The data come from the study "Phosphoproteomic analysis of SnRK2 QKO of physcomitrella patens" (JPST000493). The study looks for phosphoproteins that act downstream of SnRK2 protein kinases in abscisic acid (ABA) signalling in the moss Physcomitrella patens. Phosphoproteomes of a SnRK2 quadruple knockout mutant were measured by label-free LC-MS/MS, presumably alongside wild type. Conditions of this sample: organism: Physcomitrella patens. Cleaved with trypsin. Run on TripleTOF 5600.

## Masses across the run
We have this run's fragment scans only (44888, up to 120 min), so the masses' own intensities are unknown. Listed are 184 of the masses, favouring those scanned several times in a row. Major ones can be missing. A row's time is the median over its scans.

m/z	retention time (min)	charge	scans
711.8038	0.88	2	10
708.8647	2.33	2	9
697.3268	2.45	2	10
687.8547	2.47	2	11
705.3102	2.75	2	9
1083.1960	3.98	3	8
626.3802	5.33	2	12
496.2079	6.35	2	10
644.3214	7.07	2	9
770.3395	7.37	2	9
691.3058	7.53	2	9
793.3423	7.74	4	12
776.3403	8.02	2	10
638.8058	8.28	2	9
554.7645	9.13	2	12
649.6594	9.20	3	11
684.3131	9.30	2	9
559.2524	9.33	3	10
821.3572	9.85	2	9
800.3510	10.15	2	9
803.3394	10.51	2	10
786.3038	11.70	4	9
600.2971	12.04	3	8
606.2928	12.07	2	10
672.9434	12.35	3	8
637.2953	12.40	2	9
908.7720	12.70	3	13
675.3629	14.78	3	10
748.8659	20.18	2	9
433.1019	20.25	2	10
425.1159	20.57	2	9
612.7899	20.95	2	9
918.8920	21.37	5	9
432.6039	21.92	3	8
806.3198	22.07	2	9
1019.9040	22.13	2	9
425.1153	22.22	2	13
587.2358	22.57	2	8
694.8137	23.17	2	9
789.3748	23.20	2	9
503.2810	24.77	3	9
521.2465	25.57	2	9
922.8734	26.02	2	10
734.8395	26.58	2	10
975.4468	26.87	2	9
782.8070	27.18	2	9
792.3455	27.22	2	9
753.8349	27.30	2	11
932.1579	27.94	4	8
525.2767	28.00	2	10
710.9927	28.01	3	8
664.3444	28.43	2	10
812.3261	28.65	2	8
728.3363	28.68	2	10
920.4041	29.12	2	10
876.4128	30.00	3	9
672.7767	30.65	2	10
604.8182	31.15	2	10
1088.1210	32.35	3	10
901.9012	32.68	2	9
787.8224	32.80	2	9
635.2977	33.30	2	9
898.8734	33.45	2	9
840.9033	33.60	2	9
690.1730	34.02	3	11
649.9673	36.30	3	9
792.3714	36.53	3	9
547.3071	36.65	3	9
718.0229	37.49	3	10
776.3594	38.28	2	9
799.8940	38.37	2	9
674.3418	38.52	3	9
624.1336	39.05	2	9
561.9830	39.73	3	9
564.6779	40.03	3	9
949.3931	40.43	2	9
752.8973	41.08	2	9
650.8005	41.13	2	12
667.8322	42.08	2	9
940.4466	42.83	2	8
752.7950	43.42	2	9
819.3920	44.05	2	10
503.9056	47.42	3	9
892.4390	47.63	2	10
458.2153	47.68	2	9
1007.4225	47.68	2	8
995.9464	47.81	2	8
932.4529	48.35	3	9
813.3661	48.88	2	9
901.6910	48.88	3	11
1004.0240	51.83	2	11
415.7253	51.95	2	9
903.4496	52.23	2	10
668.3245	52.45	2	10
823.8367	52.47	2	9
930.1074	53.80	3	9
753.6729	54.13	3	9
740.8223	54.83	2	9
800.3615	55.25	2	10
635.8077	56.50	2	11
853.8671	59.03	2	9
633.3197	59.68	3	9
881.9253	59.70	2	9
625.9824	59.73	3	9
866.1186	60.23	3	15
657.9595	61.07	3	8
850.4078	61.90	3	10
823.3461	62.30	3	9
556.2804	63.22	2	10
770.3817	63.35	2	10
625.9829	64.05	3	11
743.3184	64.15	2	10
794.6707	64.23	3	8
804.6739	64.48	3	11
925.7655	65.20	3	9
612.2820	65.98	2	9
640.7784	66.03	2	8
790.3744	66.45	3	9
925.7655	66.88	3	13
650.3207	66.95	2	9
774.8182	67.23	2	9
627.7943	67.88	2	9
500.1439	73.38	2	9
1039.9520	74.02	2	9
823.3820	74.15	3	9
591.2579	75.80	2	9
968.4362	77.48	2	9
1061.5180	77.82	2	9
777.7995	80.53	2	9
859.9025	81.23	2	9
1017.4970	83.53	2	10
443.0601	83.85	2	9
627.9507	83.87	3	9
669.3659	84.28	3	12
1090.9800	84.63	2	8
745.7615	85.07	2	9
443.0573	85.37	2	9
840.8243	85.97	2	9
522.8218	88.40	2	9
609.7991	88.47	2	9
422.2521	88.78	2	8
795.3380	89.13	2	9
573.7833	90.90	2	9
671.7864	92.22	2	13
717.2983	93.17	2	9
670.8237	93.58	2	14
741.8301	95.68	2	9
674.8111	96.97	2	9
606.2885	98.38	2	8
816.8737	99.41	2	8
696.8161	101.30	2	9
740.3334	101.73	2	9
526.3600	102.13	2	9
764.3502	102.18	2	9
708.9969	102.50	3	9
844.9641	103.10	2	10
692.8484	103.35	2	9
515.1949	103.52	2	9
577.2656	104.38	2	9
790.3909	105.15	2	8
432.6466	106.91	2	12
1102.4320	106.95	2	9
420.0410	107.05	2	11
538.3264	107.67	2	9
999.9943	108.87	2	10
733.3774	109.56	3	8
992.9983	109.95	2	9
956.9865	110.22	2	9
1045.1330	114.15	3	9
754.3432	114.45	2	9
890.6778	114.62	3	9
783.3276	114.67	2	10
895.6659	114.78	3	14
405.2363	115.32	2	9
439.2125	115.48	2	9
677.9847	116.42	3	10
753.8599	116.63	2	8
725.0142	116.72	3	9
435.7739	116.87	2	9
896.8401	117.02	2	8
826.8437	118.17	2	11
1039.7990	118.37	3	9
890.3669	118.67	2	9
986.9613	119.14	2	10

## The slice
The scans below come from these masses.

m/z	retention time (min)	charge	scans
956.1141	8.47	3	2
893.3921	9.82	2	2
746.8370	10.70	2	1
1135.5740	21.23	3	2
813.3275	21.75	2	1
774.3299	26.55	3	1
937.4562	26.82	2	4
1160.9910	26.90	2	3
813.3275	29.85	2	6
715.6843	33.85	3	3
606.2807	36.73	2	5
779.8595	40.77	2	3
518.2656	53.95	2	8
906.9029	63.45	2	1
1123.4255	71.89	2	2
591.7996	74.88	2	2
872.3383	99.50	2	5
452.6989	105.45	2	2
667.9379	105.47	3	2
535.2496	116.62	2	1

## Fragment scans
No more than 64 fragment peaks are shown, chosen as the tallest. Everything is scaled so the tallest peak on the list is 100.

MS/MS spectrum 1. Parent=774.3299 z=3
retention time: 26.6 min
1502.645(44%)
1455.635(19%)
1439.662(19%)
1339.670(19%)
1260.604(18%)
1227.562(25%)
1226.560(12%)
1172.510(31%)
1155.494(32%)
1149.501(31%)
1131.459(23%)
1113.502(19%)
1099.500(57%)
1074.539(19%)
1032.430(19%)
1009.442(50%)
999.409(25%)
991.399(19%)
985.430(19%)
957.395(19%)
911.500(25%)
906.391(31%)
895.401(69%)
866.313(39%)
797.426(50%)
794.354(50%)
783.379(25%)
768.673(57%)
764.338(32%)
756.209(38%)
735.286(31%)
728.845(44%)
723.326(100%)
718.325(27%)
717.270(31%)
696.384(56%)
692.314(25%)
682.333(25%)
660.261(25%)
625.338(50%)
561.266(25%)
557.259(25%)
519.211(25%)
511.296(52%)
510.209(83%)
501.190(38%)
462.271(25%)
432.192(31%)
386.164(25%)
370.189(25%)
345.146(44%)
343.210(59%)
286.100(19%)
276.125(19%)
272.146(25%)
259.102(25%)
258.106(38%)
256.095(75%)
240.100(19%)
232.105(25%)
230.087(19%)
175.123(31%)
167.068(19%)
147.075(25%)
Interpreted peaks: b3-H2O (256.10) | y3 (343.21) | b4 (345.15) | b6-H2O (501.19) | y4 (510.21) | y5-H3PO4 (511.30) | b6 (519.21) | internal PSVYN (561.27) | y6-H3PO4 (625.34) | y7-H3PO4 (696.38) | b8-H2O (717.27) | y6 (723.33) | b8 (735.29) | y7 (794.35) | y8-H3PO4 (797.43) | b9 (866.31) | y8 (895.40) | y9 (1009.44) | y10-H3PO4 (1074.54) | b12-H2O (1131.46) | y10-NH3 (1155.49) | y10 (1172.51) | y13 (1455.64)
Candidate: DTGASSSEMPSVYNTANVS(+79.97)PAR (prob. 99%)

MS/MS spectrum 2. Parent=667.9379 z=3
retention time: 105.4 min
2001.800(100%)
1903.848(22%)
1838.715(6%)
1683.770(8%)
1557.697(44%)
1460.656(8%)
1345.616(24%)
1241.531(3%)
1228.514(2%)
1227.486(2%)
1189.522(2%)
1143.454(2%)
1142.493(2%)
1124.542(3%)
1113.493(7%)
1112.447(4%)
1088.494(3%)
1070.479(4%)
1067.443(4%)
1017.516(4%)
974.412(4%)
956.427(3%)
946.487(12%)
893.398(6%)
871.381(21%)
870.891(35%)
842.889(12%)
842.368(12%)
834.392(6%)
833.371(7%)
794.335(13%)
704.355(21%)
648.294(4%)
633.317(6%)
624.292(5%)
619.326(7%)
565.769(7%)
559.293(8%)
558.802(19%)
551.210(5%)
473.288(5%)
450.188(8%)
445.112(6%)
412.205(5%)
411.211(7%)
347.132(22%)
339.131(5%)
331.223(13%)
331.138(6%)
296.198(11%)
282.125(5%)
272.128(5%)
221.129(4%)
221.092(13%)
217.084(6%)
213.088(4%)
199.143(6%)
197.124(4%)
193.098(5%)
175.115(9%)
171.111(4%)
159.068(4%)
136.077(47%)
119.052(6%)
Interpreted peaks: immonium Y (136.08) | a2 (193.10) | internal PD (213.09) | b2 (221.09) | y2 (331.22) | b4-H3PO4 (347.13) | b4 (445.11) | y9(2+) (565.77) | y5 (648.29) | y6-NH3 (794.34) | y15-H3PO4(2+) (842.37) | y16-H3PO4(2+) (870.89) | y7-NH3 (893.40) | y9-NH3 (1113.49) | y10-NH3 (1241.53) | y11 (1345.62) | y12 (1460.66) | y13 (1557.70) | y16 (1838.72) | precursor (2001.80)
Candidate: YGGS(+79.97)PDSQGYVYSDDRR (prob. 99%)

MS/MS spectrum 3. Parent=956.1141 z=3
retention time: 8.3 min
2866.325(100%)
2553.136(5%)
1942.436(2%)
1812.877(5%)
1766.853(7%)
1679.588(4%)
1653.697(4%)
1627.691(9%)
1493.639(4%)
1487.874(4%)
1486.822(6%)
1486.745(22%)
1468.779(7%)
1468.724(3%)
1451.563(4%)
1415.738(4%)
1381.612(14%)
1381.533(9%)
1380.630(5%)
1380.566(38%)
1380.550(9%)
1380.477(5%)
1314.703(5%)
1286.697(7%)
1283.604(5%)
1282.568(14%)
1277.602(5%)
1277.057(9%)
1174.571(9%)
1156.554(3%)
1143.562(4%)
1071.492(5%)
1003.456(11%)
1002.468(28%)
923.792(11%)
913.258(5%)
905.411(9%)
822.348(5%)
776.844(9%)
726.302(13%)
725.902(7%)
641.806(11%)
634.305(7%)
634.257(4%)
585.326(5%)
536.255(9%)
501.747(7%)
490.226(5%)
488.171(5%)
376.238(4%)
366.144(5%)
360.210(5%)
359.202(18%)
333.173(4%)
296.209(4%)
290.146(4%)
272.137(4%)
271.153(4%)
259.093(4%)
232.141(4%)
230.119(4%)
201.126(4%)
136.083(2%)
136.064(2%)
Interpreted peaks: b2 (201.13) | y3 (359.20) | y10(2+) (501.75) | y11-H3PO4(2+) (536.26) | b6 (585.33) | y6 (634.31) | y13-H3PO4(2+) (641.81) | y14(2+) (726.30) | y9 (905.41) | y10 (1002.47) | y11-H3PO4 (1071.49) | y25(2+) (1277.06) | y13-H3PO4 (1282.57) | a13 (1286.70) | b13 (1314.70) | y13 (1380.57) | b14 (1415.74) | b15-H2O (1468.78) | b15 (1486.75) | y16 (1653.70) | y25 (2553.14) | precursor (2866.33)
Candidate: ISLPSSKPTSQSTTAPNS(+79.97)PPSSGSMPSR (prob. 90%)

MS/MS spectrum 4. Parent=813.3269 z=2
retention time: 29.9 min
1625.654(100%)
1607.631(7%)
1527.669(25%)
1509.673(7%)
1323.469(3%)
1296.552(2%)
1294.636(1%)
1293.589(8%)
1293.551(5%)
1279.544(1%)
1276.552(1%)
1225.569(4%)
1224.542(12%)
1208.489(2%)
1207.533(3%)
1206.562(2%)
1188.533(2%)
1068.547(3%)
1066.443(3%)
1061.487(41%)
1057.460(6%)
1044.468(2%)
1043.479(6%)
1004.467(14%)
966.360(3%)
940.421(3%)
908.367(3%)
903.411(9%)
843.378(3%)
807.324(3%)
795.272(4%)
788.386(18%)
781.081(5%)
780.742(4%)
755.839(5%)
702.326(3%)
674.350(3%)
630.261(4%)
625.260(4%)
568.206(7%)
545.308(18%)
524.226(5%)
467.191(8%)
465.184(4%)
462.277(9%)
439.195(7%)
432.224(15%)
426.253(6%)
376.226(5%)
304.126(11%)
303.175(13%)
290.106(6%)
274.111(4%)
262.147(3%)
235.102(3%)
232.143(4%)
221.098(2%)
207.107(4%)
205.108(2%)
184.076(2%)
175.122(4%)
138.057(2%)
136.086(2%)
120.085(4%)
Interpreted peaks: y1 (175.12) | y2 (232.14) | y3 (303.18) | b3-H3PO4 (304.13) | y4 (432.22) | b4-H3PO4 (467.19) | y5 (545.31) | b6-H3PO4 (625.26) | y6 (674.35) | y7 (788.39) | y8 (903.41) | y9 (1004.47) | y10-H2O (1043.48) | y10-NH3 (1044.47) | y10 (1061.49) | y11-H2O (1206.56) | y11-NH3 (1207.53) | y11 (1224.54) | y12-H3PO4 (1293.59) | b12-H3PO4 (1296.55) | b11 (1323.47) | precursor (1625.65)
Candidate: SFS(+79.97)YGTDNELEAGR (prob. 80%); S(+79.97)FSYGTDNELEAGR (prob. 15%)
Positional isomers that this scan does not fully resolve.

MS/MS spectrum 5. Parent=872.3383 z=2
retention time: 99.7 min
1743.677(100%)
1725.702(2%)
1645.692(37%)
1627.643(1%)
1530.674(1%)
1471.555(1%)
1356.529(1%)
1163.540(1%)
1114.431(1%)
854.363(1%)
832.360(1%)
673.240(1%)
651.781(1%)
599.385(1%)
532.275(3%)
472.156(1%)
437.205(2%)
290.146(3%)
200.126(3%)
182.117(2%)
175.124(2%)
Interpreted peaks: y2 (290.15) | y4 (532.28) | y11-H3PO4(2+) (651.78) | b10-H3PO4 (1114.43) | b12-H3PO4 (1356.53) | b13-H3PO4 (1471.56) | y13-H3PO4 (1530.67) | precursor (1743.68)
Candidate: DVEGDS(+79.97)EREDLEDR (prob. 90%)

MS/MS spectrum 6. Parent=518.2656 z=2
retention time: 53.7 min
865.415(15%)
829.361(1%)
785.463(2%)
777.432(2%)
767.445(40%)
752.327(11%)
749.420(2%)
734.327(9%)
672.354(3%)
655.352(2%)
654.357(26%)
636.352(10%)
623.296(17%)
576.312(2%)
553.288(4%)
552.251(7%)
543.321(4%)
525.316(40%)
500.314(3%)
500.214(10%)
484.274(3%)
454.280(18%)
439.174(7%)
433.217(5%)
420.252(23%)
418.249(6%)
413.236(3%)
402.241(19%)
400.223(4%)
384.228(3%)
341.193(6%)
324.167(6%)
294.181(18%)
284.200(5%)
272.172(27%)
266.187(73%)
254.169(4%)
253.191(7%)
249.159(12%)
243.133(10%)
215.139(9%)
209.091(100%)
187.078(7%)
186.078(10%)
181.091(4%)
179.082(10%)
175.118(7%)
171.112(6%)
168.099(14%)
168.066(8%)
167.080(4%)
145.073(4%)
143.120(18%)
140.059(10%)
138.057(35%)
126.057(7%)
Interpreted peaks: a2 (143.12) | b2 (171.11) | y1 (175.12) | internal LE-CO (215.14) | internal LE (243.13) | b3-H2O (266.19) | y2 (272.17) | b3 (284.20) | y3-H3PO4 (341.19) | y7-H3PO4(2+) (384.23) | b4 (413.24) | y7(2+) (433.22) | y3 (439.17) | y4-H3PO4 (454.28) | b5 (484.27) | y5-H3PO4 (525.32) | y4 (552.25) | y5 (623.30) | y6-H3PO4 (654.36) | y6-H2O (734.33) | y6 (752.33) | y7-H3PO4 (767.45) | y7 (865.42)
Candidate: GILEALS(+79.97)PR (prob. 99%)

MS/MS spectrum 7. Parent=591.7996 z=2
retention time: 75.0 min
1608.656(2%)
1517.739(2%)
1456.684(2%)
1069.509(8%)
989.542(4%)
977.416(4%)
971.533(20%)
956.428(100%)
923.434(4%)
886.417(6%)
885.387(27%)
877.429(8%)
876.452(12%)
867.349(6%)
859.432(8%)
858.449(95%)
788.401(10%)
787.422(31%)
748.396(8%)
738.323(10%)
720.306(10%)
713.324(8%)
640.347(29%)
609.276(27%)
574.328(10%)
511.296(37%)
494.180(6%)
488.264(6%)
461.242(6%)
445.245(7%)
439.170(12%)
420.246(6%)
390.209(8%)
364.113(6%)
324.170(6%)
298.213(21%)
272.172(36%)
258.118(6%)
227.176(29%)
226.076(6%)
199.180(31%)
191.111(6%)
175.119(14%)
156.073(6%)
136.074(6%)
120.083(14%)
Interpreted peaks: immonium F (120.08) | y1 (175.12) | a2 (199.18) | b2 (227.18) | y2 (272.17) | b3 (298.21) | y3 (439.17) | internal LAFE (461.24) | y5-H3PO4 (511.30) | b5 (574.33) | y5 (609.28) | y6-H3PO4 (640.35) | y6-H2O (720.31) | y6 (738.32) | y8-H3PO4 (858.45) | y7 (885.39) | y8 (956.43) | y9-H3PO4 (971.53) | y9 (1069.51)
Candidate: ILAFEGLS(+79.97)PR (prob. 99%)

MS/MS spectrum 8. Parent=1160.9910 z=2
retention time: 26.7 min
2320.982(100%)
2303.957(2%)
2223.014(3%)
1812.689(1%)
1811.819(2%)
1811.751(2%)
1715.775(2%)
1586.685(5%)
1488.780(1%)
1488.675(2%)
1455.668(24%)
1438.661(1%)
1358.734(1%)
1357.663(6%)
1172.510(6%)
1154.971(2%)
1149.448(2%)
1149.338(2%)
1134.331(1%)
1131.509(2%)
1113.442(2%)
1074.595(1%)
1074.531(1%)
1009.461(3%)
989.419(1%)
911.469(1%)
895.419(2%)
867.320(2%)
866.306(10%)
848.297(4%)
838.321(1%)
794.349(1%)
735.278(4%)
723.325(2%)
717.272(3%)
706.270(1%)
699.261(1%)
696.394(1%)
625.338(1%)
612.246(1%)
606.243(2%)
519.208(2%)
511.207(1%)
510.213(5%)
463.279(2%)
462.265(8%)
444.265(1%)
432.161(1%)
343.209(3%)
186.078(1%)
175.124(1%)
Same neutral mass as scan 1, in a different charge state and at about the same time. Shared peaks include scan 1's b9, y3, y4, y6, y7, y8, y9 and y10.
Interpreted peaks: y3 (343.21) | y4 (510.21) | b6 (519.21) | b7 (606.24) | y6-H3PO4 (625.34) | b8-H2O (717.27) | y6 (723.33) | b8 (735.28) | y7 (794.35) | b9-H2O (848.30) | b9 (866.31) | y8 (895.42) | y9-H3PO4 (911.47) | y9 (1009.46) | y10-H3PO4 (1074.53) | y10 (1172.51) | y13-H3PO4 (1357.66) | y13-NH3 (1438.66) | y13 (1455.67) | y14 (1586.69) | y15 (1715.78) | b18 (1811.75) | precursor (2320.98)
Candidate: DTGASSSEMPSVYNTANVS(+79.97)PAR (prob. 99%)

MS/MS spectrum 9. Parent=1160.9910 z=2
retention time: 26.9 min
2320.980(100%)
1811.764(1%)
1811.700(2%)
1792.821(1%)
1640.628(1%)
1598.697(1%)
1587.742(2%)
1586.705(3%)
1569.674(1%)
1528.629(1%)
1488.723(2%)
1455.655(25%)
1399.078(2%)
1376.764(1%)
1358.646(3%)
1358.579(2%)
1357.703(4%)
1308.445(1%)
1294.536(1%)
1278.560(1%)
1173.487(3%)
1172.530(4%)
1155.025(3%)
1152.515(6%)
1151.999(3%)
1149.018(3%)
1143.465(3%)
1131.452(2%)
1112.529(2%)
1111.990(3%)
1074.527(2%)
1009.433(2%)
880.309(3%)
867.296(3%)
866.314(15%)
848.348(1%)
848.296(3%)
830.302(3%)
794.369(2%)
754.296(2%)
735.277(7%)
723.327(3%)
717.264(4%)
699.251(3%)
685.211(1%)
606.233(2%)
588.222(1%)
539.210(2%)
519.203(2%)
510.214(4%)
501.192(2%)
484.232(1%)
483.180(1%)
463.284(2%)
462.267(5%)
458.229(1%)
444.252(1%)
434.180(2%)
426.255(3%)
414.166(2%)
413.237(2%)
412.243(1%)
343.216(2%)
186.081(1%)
The same precursor as scan 8 and at about the same time. The peaks in common include that scan's b9, b18, y3, y4, y6, y10, y13 and y14.
Interpreted peaks: y3 (343.22) | b5-H2O (414.17) | b6-H2O (501.19) | y4 (510.21) | b6 (519.20) | b7-H2O (588.22) | b7 (606.23) | b8-H2O (717.26) | y6 (723.33) | b8 (735.28) | y7 (794.37) | b9-H2O (848.30) | b9 (866.31) | y9 (1009.43) | y10-H3PO4 (1074.53) | precursor-H3PO4(2+) (1111.99) | b12-H2O (1131.45) | precursor-H2O(2+) (1152.00) | y10 (1172.53) | b13-H2O (1294.54) | y13-H3PO4 (1357.70) | y13 (1455.66) | y14-H3PO4 (1488.72) | y14-NH3 (1569.67) | y14 (1586.71) | b18 (1811.76) | precursor (2320.98)
Candidate: DTGASSSEMPSVYNTANVS(+79.97)PAR (prob. 90%)

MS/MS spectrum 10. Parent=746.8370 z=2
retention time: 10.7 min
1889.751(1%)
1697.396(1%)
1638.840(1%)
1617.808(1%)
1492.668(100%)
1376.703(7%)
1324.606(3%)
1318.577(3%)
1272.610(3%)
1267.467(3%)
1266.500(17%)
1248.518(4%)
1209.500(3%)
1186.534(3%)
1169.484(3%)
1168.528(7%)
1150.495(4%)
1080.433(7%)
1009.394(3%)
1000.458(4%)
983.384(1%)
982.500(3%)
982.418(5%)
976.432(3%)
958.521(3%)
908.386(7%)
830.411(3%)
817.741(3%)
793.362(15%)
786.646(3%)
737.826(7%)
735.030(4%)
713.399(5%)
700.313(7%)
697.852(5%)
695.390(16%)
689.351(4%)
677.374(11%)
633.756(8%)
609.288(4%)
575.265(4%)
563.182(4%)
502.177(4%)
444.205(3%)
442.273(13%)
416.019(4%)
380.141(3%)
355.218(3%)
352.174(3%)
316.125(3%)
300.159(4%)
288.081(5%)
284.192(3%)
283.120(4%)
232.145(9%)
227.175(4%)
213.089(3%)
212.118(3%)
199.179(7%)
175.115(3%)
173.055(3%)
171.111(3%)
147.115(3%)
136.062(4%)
Interpreted peaks: a2 (199.18) | b2 (227.18) | y2 (232.15) | b3 (284.19) | internal GDD (288.08) | y4 (442.27) | y5 (609.29) | y12(2+) (633.76) | y7-H3PO4 (695.39) | precursor-H3PO4(2+) (697.85) | b7 (700.31) | precursor-H2O(2+) (737.83) | y7 (793.36) | y8 (908.39) | y10 (1080.43) | y12-H3PO4 (1168.53) | y11 (1209.50) | y12 (1266.50) | b13 (1318.58) | precursor (1492.67)
Candidate: ILGEGDDPSS(+79.97)PIGR (prob. 90%); ILGEGDDPS(+79.97)SPIGR (prob. 10%)
Positional isomers that this scan does not fully resolve.

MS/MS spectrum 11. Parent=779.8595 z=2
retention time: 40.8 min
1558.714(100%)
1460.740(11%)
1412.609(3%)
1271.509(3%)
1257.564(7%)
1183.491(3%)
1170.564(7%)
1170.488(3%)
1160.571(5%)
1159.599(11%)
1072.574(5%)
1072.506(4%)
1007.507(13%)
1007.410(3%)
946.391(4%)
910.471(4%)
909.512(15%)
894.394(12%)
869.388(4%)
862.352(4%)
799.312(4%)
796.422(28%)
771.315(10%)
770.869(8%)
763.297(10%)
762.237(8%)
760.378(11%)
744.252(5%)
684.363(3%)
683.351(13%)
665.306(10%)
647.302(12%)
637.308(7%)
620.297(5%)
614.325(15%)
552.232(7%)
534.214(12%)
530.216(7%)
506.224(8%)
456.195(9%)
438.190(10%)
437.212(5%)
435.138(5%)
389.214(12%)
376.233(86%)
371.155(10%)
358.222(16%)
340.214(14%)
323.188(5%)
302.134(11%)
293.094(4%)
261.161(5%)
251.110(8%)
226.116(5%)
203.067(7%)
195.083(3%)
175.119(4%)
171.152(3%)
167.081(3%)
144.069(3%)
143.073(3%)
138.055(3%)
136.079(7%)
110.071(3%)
Interpreted peaks: b2 (203.07) | b3 (302.13) | b4-H2O (371.16) | y4 (389.21) | b5-H2O (534.21) | b5 (552.23) | y6 (614.33) | y11-H2O(2+) (620.30) | b6-H2O (647.30) | b6 (665.31) | y7-H3PO4 (683.35) | b7-H2O (760.38) | precursor-H2O(2+) (770.87) | y8-H3PO4 (796.42) | y8 (894.39) | y9-H3PO4 (909.51) | y9 (1007.51) | y10-H3PO4 (1072.57) | y11-H3PO4 (1159.60) | b10 (1170.49) | y10 (1170.56) | y11 (1257.56) | b13 (1412.61) | precursor (1558.71)
Candidate: SDVSYLLS(+79.97)PQGANK (prob. 99%)

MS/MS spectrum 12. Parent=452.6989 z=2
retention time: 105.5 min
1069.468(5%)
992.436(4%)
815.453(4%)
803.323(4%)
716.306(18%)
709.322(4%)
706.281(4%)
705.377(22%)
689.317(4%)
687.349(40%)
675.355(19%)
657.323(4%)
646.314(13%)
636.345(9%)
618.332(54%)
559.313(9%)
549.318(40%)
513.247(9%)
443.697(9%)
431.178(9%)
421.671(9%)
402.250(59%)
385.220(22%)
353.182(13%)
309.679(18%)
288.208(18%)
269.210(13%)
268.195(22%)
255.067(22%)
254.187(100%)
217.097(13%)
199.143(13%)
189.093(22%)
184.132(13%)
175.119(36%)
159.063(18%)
Interpreted peaks: y1 (175.12) | y2 (288.21) | y5-H3PO4(2+) (309.68) | y6-H3PO4(2+) (353.18) | y3-NH3 (385.22) | y3 (402.25) | precursor-H2O(2+) (443.70) | y4 (549.32) | y5-H3PO4 (618.33) | y6-H3PO4 (705.38) | y5 (716.31)
Candidate: TSS(+79.97)FNLR (prob. 95%)

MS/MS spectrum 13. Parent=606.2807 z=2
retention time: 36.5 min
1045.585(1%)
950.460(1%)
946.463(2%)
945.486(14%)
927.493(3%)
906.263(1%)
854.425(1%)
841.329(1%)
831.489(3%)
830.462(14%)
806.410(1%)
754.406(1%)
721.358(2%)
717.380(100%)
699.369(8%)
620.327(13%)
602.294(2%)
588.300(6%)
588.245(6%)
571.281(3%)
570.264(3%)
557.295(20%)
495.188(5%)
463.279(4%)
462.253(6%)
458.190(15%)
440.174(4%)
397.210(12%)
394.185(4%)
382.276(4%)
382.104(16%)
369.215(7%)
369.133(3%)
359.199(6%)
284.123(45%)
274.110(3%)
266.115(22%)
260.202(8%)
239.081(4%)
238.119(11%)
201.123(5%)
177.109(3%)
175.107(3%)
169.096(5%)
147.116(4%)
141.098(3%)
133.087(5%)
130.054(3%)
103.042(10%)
Interpreted peaks: b2-H3PO4 (169.10) | a2 (239.08) | y2 (260.20) | b3-H3PO4 (284.12) | y7(2+) (359.20) | internal LPSA (369.22) | b3 (382.10) | b4-H3PO4 (397.21) | internal PSASD (458.19) | y4 (462.25) | b4 (495.19) | precursor-H3PO4(2+) (557.30) | y6 (620.33) | y7-H2O (699.37) | y7 (717.38) | y8 (830.46) | y9-H2O (927.49) | y9 (945.49)
Candidate: S(+79.97)VDLPSASDLK (prob. 99%)

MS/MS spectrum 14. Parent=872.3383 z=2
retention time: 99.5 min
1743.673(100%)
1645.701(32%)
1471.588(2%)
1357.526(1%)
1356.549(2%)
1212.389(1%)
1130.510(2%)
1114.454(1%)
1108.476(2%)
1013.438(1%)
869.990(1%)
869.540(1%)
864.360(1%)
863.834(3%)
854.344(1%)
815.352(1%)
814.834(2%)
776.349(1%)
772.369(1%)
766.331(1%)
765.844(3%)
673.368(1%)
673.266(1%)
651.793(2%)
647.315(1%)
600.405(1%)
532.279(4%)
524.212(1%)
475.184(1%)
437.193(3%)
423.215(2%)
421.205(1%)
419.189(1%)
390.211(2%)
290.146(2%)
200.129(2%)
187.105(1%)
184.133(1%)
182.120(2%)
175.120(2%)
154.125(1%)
Interpreted peaks: y1 (175.12) | a2 (187.11) | y2 (290.15) | y3 (419.19) | y4 (532.28) | y11-H3PO4(2+) (651.79) | y13-H3PO4(2+) (765.84) | y6 (776.35) | y13(2+) (814.83) | precursor-NH3(2+) (863.83) | y9-H3PO4 (1130.51) | b10 (1212.39) | b12-H3PO4 (1356.55) | b13-H3PO4 (1471.59) | precursor (1743.67)
Candidate: DVEGDS(+79.97)EREDLEDR (prob. 90%)

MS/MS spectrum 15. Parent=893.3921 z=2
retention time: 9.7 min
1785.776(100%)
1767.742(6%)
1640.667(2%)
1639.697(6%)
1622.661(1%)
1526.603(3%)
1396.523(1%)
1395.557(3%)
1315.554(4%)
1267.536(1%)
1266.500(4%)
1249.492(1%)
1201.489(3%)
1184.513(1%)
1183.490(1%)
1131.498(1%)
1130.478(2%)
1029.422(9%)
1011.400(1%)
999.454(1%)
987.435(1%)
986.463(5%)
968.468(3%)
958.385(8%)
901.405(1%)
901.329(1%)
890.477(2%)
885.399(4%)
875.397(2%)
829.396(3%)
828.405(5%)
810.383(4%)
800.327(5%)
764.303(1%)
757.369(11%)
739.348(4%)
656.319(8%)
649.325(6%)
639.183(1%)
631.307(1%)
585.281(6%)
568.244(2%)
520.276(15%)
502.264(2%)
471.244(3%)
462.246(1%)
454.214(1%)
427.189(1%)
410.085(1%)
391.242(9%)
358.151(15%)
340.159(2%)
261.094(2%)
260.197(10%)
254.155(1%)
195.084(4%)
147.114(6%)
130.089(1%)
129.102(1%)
Interpreted peaks: y1-H2O (129.10) | y1-NH3 (130.09) | y1 (147.11) | b2 (195.08) | y2 (260.20) | internal EM (261.09) | b3 (358.15) | y3 (391.24) | b4 (471.24) | y4-H2O (502.26) | y4 (520.28) | b5-NH3 (568.24) | b5 (585.28) | y5-H2O (631.31) | y5 (649.33) | b6 (656.32) | b7-H2O (739.35) | b7 (757.37) | y6 (800.33) | b8-H2O (810.38) | b8 (828.41) | y8 (958.39) | b10-H2O (968.47) | b10 (986.46) | y9-H2O (1011.40) | y9 (1029.42) | y10 (1130.48) | y11-H2O (1183.49) | y11 (1201.49) | b12-NH3 (1249.49) | b12 (1266.50) | y12 (1315.55) | b13 (1395.56) | b14 (1526.60) | b15-NH3 (1622.66) | b15 (1639.70)
Candidate: GHYLNATAGTC(+47.98)EEMIK (prob. 45%); GHYLNATAGTC(+47.98)EEMLK (prob. 45%)
I/L variants: identical fragment masses.

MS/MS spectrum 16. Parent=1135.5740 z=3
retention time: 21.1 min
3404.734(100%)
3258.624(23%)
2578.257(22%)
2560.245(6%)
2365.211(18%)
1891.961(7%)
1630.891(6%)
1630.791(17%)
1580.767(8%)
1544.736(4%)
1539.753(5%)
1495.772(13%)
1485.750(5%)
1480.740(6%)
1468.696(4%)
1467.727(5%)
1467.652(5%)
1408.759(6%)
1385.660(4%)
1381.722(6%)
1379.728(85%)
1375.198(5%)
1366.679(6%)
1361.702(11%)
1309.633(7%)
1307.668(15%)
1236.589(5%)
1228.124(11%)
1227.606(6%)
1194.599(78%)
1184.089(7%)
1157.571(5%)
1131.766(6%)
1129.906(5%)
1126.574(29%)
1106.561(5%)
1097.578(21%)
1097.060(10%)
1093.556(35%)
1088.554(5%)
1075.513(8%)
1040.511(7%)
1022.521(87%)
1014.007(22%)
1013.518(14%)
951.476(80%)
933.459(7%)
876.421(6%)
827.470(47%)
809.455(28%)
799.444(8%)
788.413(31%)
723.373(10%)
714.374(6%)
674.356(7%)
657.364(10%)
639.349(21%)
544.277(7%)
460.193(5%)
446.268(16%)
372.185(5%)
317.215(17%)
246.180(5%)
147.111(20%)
Interpreted peaks: y1 (147.11) | y2 (246.18) | y3 (317.22) | b5 (372.19) | y4 (446.27) | b7 (544.28) | b8-H2O (639.35) | b8 (657.36) | b9 (714.37) | y7 (788.41) | b10-H2O (809.46) | b10 (827.47) | y8-H2O (933.46) | y8 (951.48) | y20(2+) (1013.52) | y9 (1022.52) | y10 (1093.56) | b13 (1126.57) | precursor-NH3(3+) (1129.91) | y11 (1194.60) | y12 (1307.67) | b16-H2O (1361.70) | b16 (1379.73) | y13 (1408.76) | y14 (1495.77) | b22-H2O (1891.96) | b27-H2O (2365.21) | y26-H2O (2560.25) | y26 (2578.26) | b35 (3258.62) | precursor (3404.73)
Candidate: AGSGVATLGLPDSPGVPSSSTASTLTAAYNDLEAVK (prob. 99%)

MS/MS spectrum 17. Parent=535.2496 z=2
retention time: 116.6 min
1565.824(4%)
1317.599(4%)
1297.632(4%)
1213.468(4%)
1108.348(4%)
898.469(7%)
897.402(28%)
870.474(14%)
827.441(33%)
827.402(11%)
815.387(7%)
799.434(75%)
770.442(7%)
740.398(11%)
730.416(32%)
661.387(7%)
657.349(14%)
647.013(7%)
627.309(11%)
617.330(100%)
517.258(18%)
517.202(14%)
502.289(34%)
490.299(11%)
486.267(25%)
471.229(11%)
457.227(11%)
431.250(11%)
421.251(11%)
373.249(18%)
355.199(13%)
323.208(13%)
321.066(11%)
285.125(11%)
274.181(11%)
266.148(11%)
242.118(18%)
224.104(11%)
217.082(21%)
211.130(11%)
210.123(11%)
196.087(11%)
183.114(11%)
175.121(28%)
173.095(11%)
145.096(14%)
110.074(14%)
Interpreted peaks: a2 (145.10) | b2 (173.10) | y1 (175.12) | b3-H3PO4 (242.12) | b4-H3PO4 (355.20) | y3 (373.25) | precursor-H3PO4(2+) (486.27) | y4 (502.29) | y5 (617.33) | y6 (730.42) | y7-H3PO4 (799.43) | y8-H3PO4 (870.47) | y7 (897.40)
Candidate: TAS(+79.97)IDEVVR (prob. 99%)

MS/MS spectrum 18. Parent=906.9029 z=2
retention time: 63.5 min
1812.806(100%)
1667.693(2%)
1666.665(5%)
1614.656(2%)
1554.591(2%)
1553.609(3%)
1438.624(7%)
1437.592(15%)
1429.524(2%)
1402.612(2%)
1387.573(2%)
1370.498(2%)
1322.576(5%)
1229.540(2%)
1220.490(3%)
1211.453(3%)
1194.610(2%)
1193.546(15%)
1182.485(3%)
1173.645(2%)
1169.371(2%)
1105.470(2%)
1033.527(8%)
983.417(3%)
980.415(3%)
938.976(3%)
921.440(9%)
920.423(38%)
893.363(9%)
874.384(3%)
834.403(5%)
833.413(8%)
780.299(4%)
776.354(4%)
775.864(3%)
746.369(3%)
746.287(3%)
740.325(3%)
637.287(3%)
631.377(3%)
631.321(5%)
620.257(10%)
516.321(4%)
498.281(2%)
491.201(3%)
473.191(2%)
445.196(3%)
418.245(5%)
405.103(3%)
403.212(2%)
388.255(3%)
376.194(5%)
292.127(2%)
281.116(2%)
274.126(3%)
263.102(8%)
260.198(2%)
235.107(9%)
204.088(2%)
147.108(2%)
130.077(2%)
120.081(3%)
Interpreted peaks: immonium F (120.08) | a2 (235.11) | y2 (260.20) | b2 (263.10) | b3 (376.19) | y3 (388.26) | y4 (516.32) | b5 (620.26) | y6 (746.37) | y13(2+) (775.86) | b6 (780.30) | y7 (833.41) | b7 (893.36) | y8 (920.42) | b8 (980.42) | y9 (1033.53) | b10 (1182.49) | y10 (1193.55) | y11 (1322.58) | y12 (1437.59) | b13 (1553.61) | b14 (1666.67) | precursor (1812.81)
Candidate: DFLDEC(+57.02)ISSDDQQLK (prob. 99%)

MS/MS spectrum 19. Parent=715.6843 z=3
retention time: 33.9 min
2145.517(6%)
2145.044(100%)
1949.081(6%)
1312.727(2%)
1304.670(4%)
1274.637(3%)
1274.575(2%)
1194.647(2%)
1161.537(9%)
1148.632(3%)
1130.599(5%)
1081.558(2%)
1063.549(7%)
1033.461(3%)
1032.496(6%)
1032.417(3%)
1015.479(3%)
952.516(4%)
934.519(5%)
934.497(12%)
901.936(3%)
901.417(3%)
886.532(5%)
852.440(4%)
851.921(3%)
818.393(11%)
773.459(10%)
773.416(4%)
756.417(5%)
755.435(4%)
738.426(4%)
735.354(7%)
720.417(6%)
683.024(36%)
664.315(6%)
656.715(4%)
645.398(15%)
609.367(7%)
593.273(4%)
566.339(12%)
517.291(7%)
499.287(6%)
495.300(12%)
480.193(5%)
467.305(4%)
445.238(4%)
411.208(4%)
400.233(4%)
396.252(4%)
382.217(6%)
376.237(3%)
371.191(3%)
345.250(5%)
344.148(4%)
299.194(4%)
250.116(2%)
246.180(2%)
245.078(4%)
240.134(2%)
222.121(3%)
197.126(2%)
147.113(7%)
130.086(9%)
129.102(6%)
Interpreted peaks: y1-H2O (129.10) | y1-NH3 (130.09) | y1 (147.11) | internal DE (245.08) | y2 (246.18) | y3 (345.25) | internal EIQ (371.19) | b4-H3PO4 (382.22) | b4 (480.19) | b5-H3PO4 (495.30) | y5-H2O (499.29) | y5 (517.29) | b6-H3PO4 (566.34) | b5 (593.27) | y6 (645.40) | b6 (664.32) | precursor-H3PO4(3+) (683.02) | b7 (735.35) | y7-H2O (755.44) | y7-NH3 (756.42) | y7 (773.46) | b8-H3PO4 (818.39) | b16-H3PO4(2+) (851.92) | y8 (886.53) | b10-H3PO4 (1032.50) | y10 (1130.60) | b11-H3PO4 (1161.54) | b12-H3PO4 (1274.64) | y12-H3PO4 (1312.73)
Candidate: AART(+79.97)IAAT(+79.97)VDEIQKGDVVK (prob. 99%)

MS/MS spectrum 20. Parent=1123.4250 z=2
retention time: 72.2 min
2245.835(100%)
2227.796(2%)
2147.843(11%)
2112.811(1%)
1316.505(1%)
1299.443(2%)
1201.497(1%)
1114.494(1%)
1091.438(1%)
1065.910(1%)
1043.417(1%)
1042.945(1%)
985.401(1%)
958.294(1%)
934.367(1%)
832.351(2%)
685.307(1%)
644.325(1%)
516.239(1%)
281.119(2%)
Interpreted peaks: b4 (516.24) | b5 (644.33) | y6 (685.31) | y7 (832.35) | b16-H3PO4(2+) (934.37) | b10-H3PO4 (1201.50) | b10 (1299.44) | b11-H3PO4 (1316.51) | b17 (2112.81) | precursor (2245.84)
Candidate: KEEEKEES(+79.97)DDDM(+15.99)GFSLFD (prob. 90%)

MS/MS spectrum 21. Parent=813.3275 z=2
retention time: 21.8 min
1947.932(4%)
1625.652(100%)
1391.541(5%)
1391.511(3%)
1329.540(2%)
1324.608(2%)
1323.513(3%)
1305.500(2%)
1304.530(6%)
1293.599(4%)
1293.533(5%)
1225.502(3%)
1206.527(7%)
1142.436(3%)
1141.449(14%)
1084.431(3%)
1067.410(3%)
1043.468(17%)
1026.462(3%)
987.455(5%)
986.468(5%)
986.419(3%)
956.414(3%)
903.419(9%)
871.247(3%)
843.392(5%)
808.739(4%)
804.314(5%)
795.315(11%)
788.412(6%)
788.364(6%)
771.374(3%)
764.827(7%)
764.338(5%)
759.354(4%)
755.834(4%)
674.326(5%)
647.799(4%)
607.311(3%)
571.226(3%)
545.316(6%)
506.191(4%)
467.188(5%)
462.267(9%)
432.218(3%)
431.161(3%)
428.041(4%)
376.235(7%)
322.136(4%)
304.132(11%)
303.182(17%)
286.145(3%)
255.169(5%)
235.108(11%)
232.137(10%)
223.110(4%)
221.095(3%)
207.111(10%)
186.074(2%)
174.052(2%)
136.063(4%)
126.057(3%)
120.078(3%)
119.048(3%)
Interpreted peaks: immonium F (120.08) | a2 (207.11) | y2 (232.14) | b2 (235.11) | y3 (303.18) | b3-H2O (304.13) | b3 (322.14) | y4 (432.22) | b4-H2O (467.19) | y10(2+) (571.23) | precursor-H3PO4(2+) (764.34) | y7-NH3 (771.37) | precursor-H2O(2+) (804.31) | y8 (903.42) | y9-H3PO4 (986.47) | y10-H3PO4 (1043.47) | y9-NH3 (1067.41) | y9 (1084.43) | y10 (1141.45) | y11-H3PO4 (1206.53) | b11-H3PO4 (1225.50) | y11 (1304.53) | y12 (1391.54) | precursor (1625.65)
Candidate: SFSYGT(+79.97)DNELEAGR (prob. 99%)

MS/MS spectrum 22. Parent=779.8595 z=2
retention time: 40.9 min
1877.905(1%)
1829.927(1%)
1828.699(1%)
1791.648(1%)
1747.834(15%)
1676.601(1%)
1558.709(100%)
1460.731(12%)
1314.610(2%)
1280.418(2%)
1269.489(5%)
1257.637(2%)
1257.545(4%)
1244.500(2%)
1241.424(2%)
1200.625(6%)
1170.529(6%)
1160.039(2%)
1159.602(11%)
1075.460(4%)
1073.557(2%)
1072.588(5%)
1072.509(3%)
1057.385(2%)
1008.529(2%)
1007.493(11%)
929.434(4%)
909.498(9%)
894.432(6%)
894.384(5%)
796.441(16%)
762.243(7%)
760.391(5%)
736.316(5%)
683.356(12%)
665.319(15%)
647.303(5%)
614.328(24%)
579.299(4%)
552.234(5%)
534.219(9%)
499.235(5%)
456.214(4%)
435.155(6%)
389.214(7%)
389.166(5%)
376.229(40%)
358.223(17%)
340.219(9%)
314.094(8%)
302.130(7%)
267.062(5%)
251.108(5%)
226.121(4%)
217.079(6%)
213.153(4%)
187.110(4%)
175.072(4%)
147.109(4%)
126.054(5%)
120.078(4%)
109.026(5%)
Same precursor as scan 11 and at about the same time. The peaks in common include that scan's b3, b5, b6, y4, y6 and y9.
Interpreted peaks: a2 (175.07) | b3 (302.13) | b4 (389.17) | y4 (389.21) | b5-H2O (534.22) | b5 (552.23) | y6 (614.33) | b6-H2O (647.30) | b6 (665.32) | y7-H3PO4 (683.36) | b7-H2O (760.39) | y8-H3PO4 (796.44) | y9-H3PO4 (909.50) | y9 (1007.49) | y10-H3PO4 (1072.59) | y11-H3PO4 (1159.60) | b10 (1170.53) | b13-H3PO4 (1314.61) | precursor (1558.71)
Candidate: SDVSYLLS(+79.97)PQGANK (prob. 99%)

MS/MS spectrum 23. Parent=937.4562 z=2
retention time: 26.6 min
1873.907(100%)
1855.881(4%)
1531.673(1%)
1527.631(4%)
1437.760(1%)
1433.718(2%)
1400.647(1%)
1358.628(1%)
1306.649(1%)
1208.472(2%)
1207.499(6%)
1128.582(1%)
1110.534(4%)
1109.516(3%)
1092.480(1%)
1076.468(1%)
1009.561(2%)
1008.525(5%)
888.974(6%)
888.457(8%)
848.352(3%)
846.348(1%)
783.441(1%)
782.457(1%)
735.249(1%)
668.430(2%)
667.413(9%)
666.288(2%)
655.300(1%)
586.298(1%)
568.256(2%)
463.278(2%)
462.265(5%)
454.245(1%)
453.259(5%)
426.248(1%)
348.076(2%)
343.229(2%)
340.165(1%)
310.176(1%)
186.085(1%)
Interpreted peaks: y3 (343.23) | b4-H2O (453.26) | b4-NH3 (454.25) | b5 (586.30) | y6 (667.41) | b7-H2O (848.35) | precursor-H3PO4(2+) (888.46) | y9 (1008.53) | b9 (1092.48) | b10-H3PO4 (1109.52) | b10 (1207.50) | b13-H3PO4 (1433.72) | b13 (1531.67) | precursor (1873.91)
Candidate: RNSIDS(+79.97)LPEDPVQPVK (prob. 70%); RNS(+79.97)IDSLPEDPVQPVK (prob. 20%)
Positional isomers that this scan does not fully resolve.

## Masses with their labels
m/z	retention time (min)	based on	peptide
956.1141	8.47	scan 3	ISLPSSKPTSQSTTAPNS(+79.97)PPSSGSMPSR
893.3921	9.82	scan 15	GHYLNATAGTC(+47.98)EEMIK (I or L uncertain)
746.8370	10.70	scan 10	ILGEGDDPSS(+79.97)PIGR (site uncertain)
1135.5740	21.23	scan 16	AGSGVATLGLPDSPGVPSSSTASTLTAAYNDLEAVK
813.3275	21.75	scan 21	SFSYGT(+79.97)DNELEAGR
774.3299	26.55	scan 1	DTGASSSEMPSVYNTANVS(+79.97)PAR
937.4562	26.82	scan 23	RNSIDS(+79.97)LPEDPVQPVK (site uncertain)
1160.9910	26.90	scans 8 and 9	DTGASSSEMPSVYNTANVS(+79.97)PAR
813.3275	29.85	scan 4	SFS(+79.97)YGTDNELEAGR (site uncertain)
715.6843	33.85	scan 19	AART(+79.97)IAAT(+79.97)VDEIQKGDVVK
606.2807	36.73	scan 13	S(+79.97)VDLPSASDLK
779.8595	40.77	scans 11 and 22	SDVSYLLS(+79.97)PQGANK
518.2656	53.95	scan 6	GILEALS(+79.97)PR
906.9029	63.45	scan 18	DFLDEC(+57.02)ISSDDQQLK
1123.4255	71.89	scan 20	KEEEKEES(+79.97)DDDM(+15.99)GFSLFD
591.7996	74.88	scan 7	ILAFEGLS(+79.97)PR
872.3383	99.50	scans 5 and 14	DVEGDS(+79.97)EREDLEDR
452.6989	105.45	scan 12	TSS(+79.97)FNLR
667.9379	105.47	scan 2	YGGS(+79.97)PDSQGYVYSDDRR
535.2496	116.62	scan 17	TAS(+79.97)IDEVVR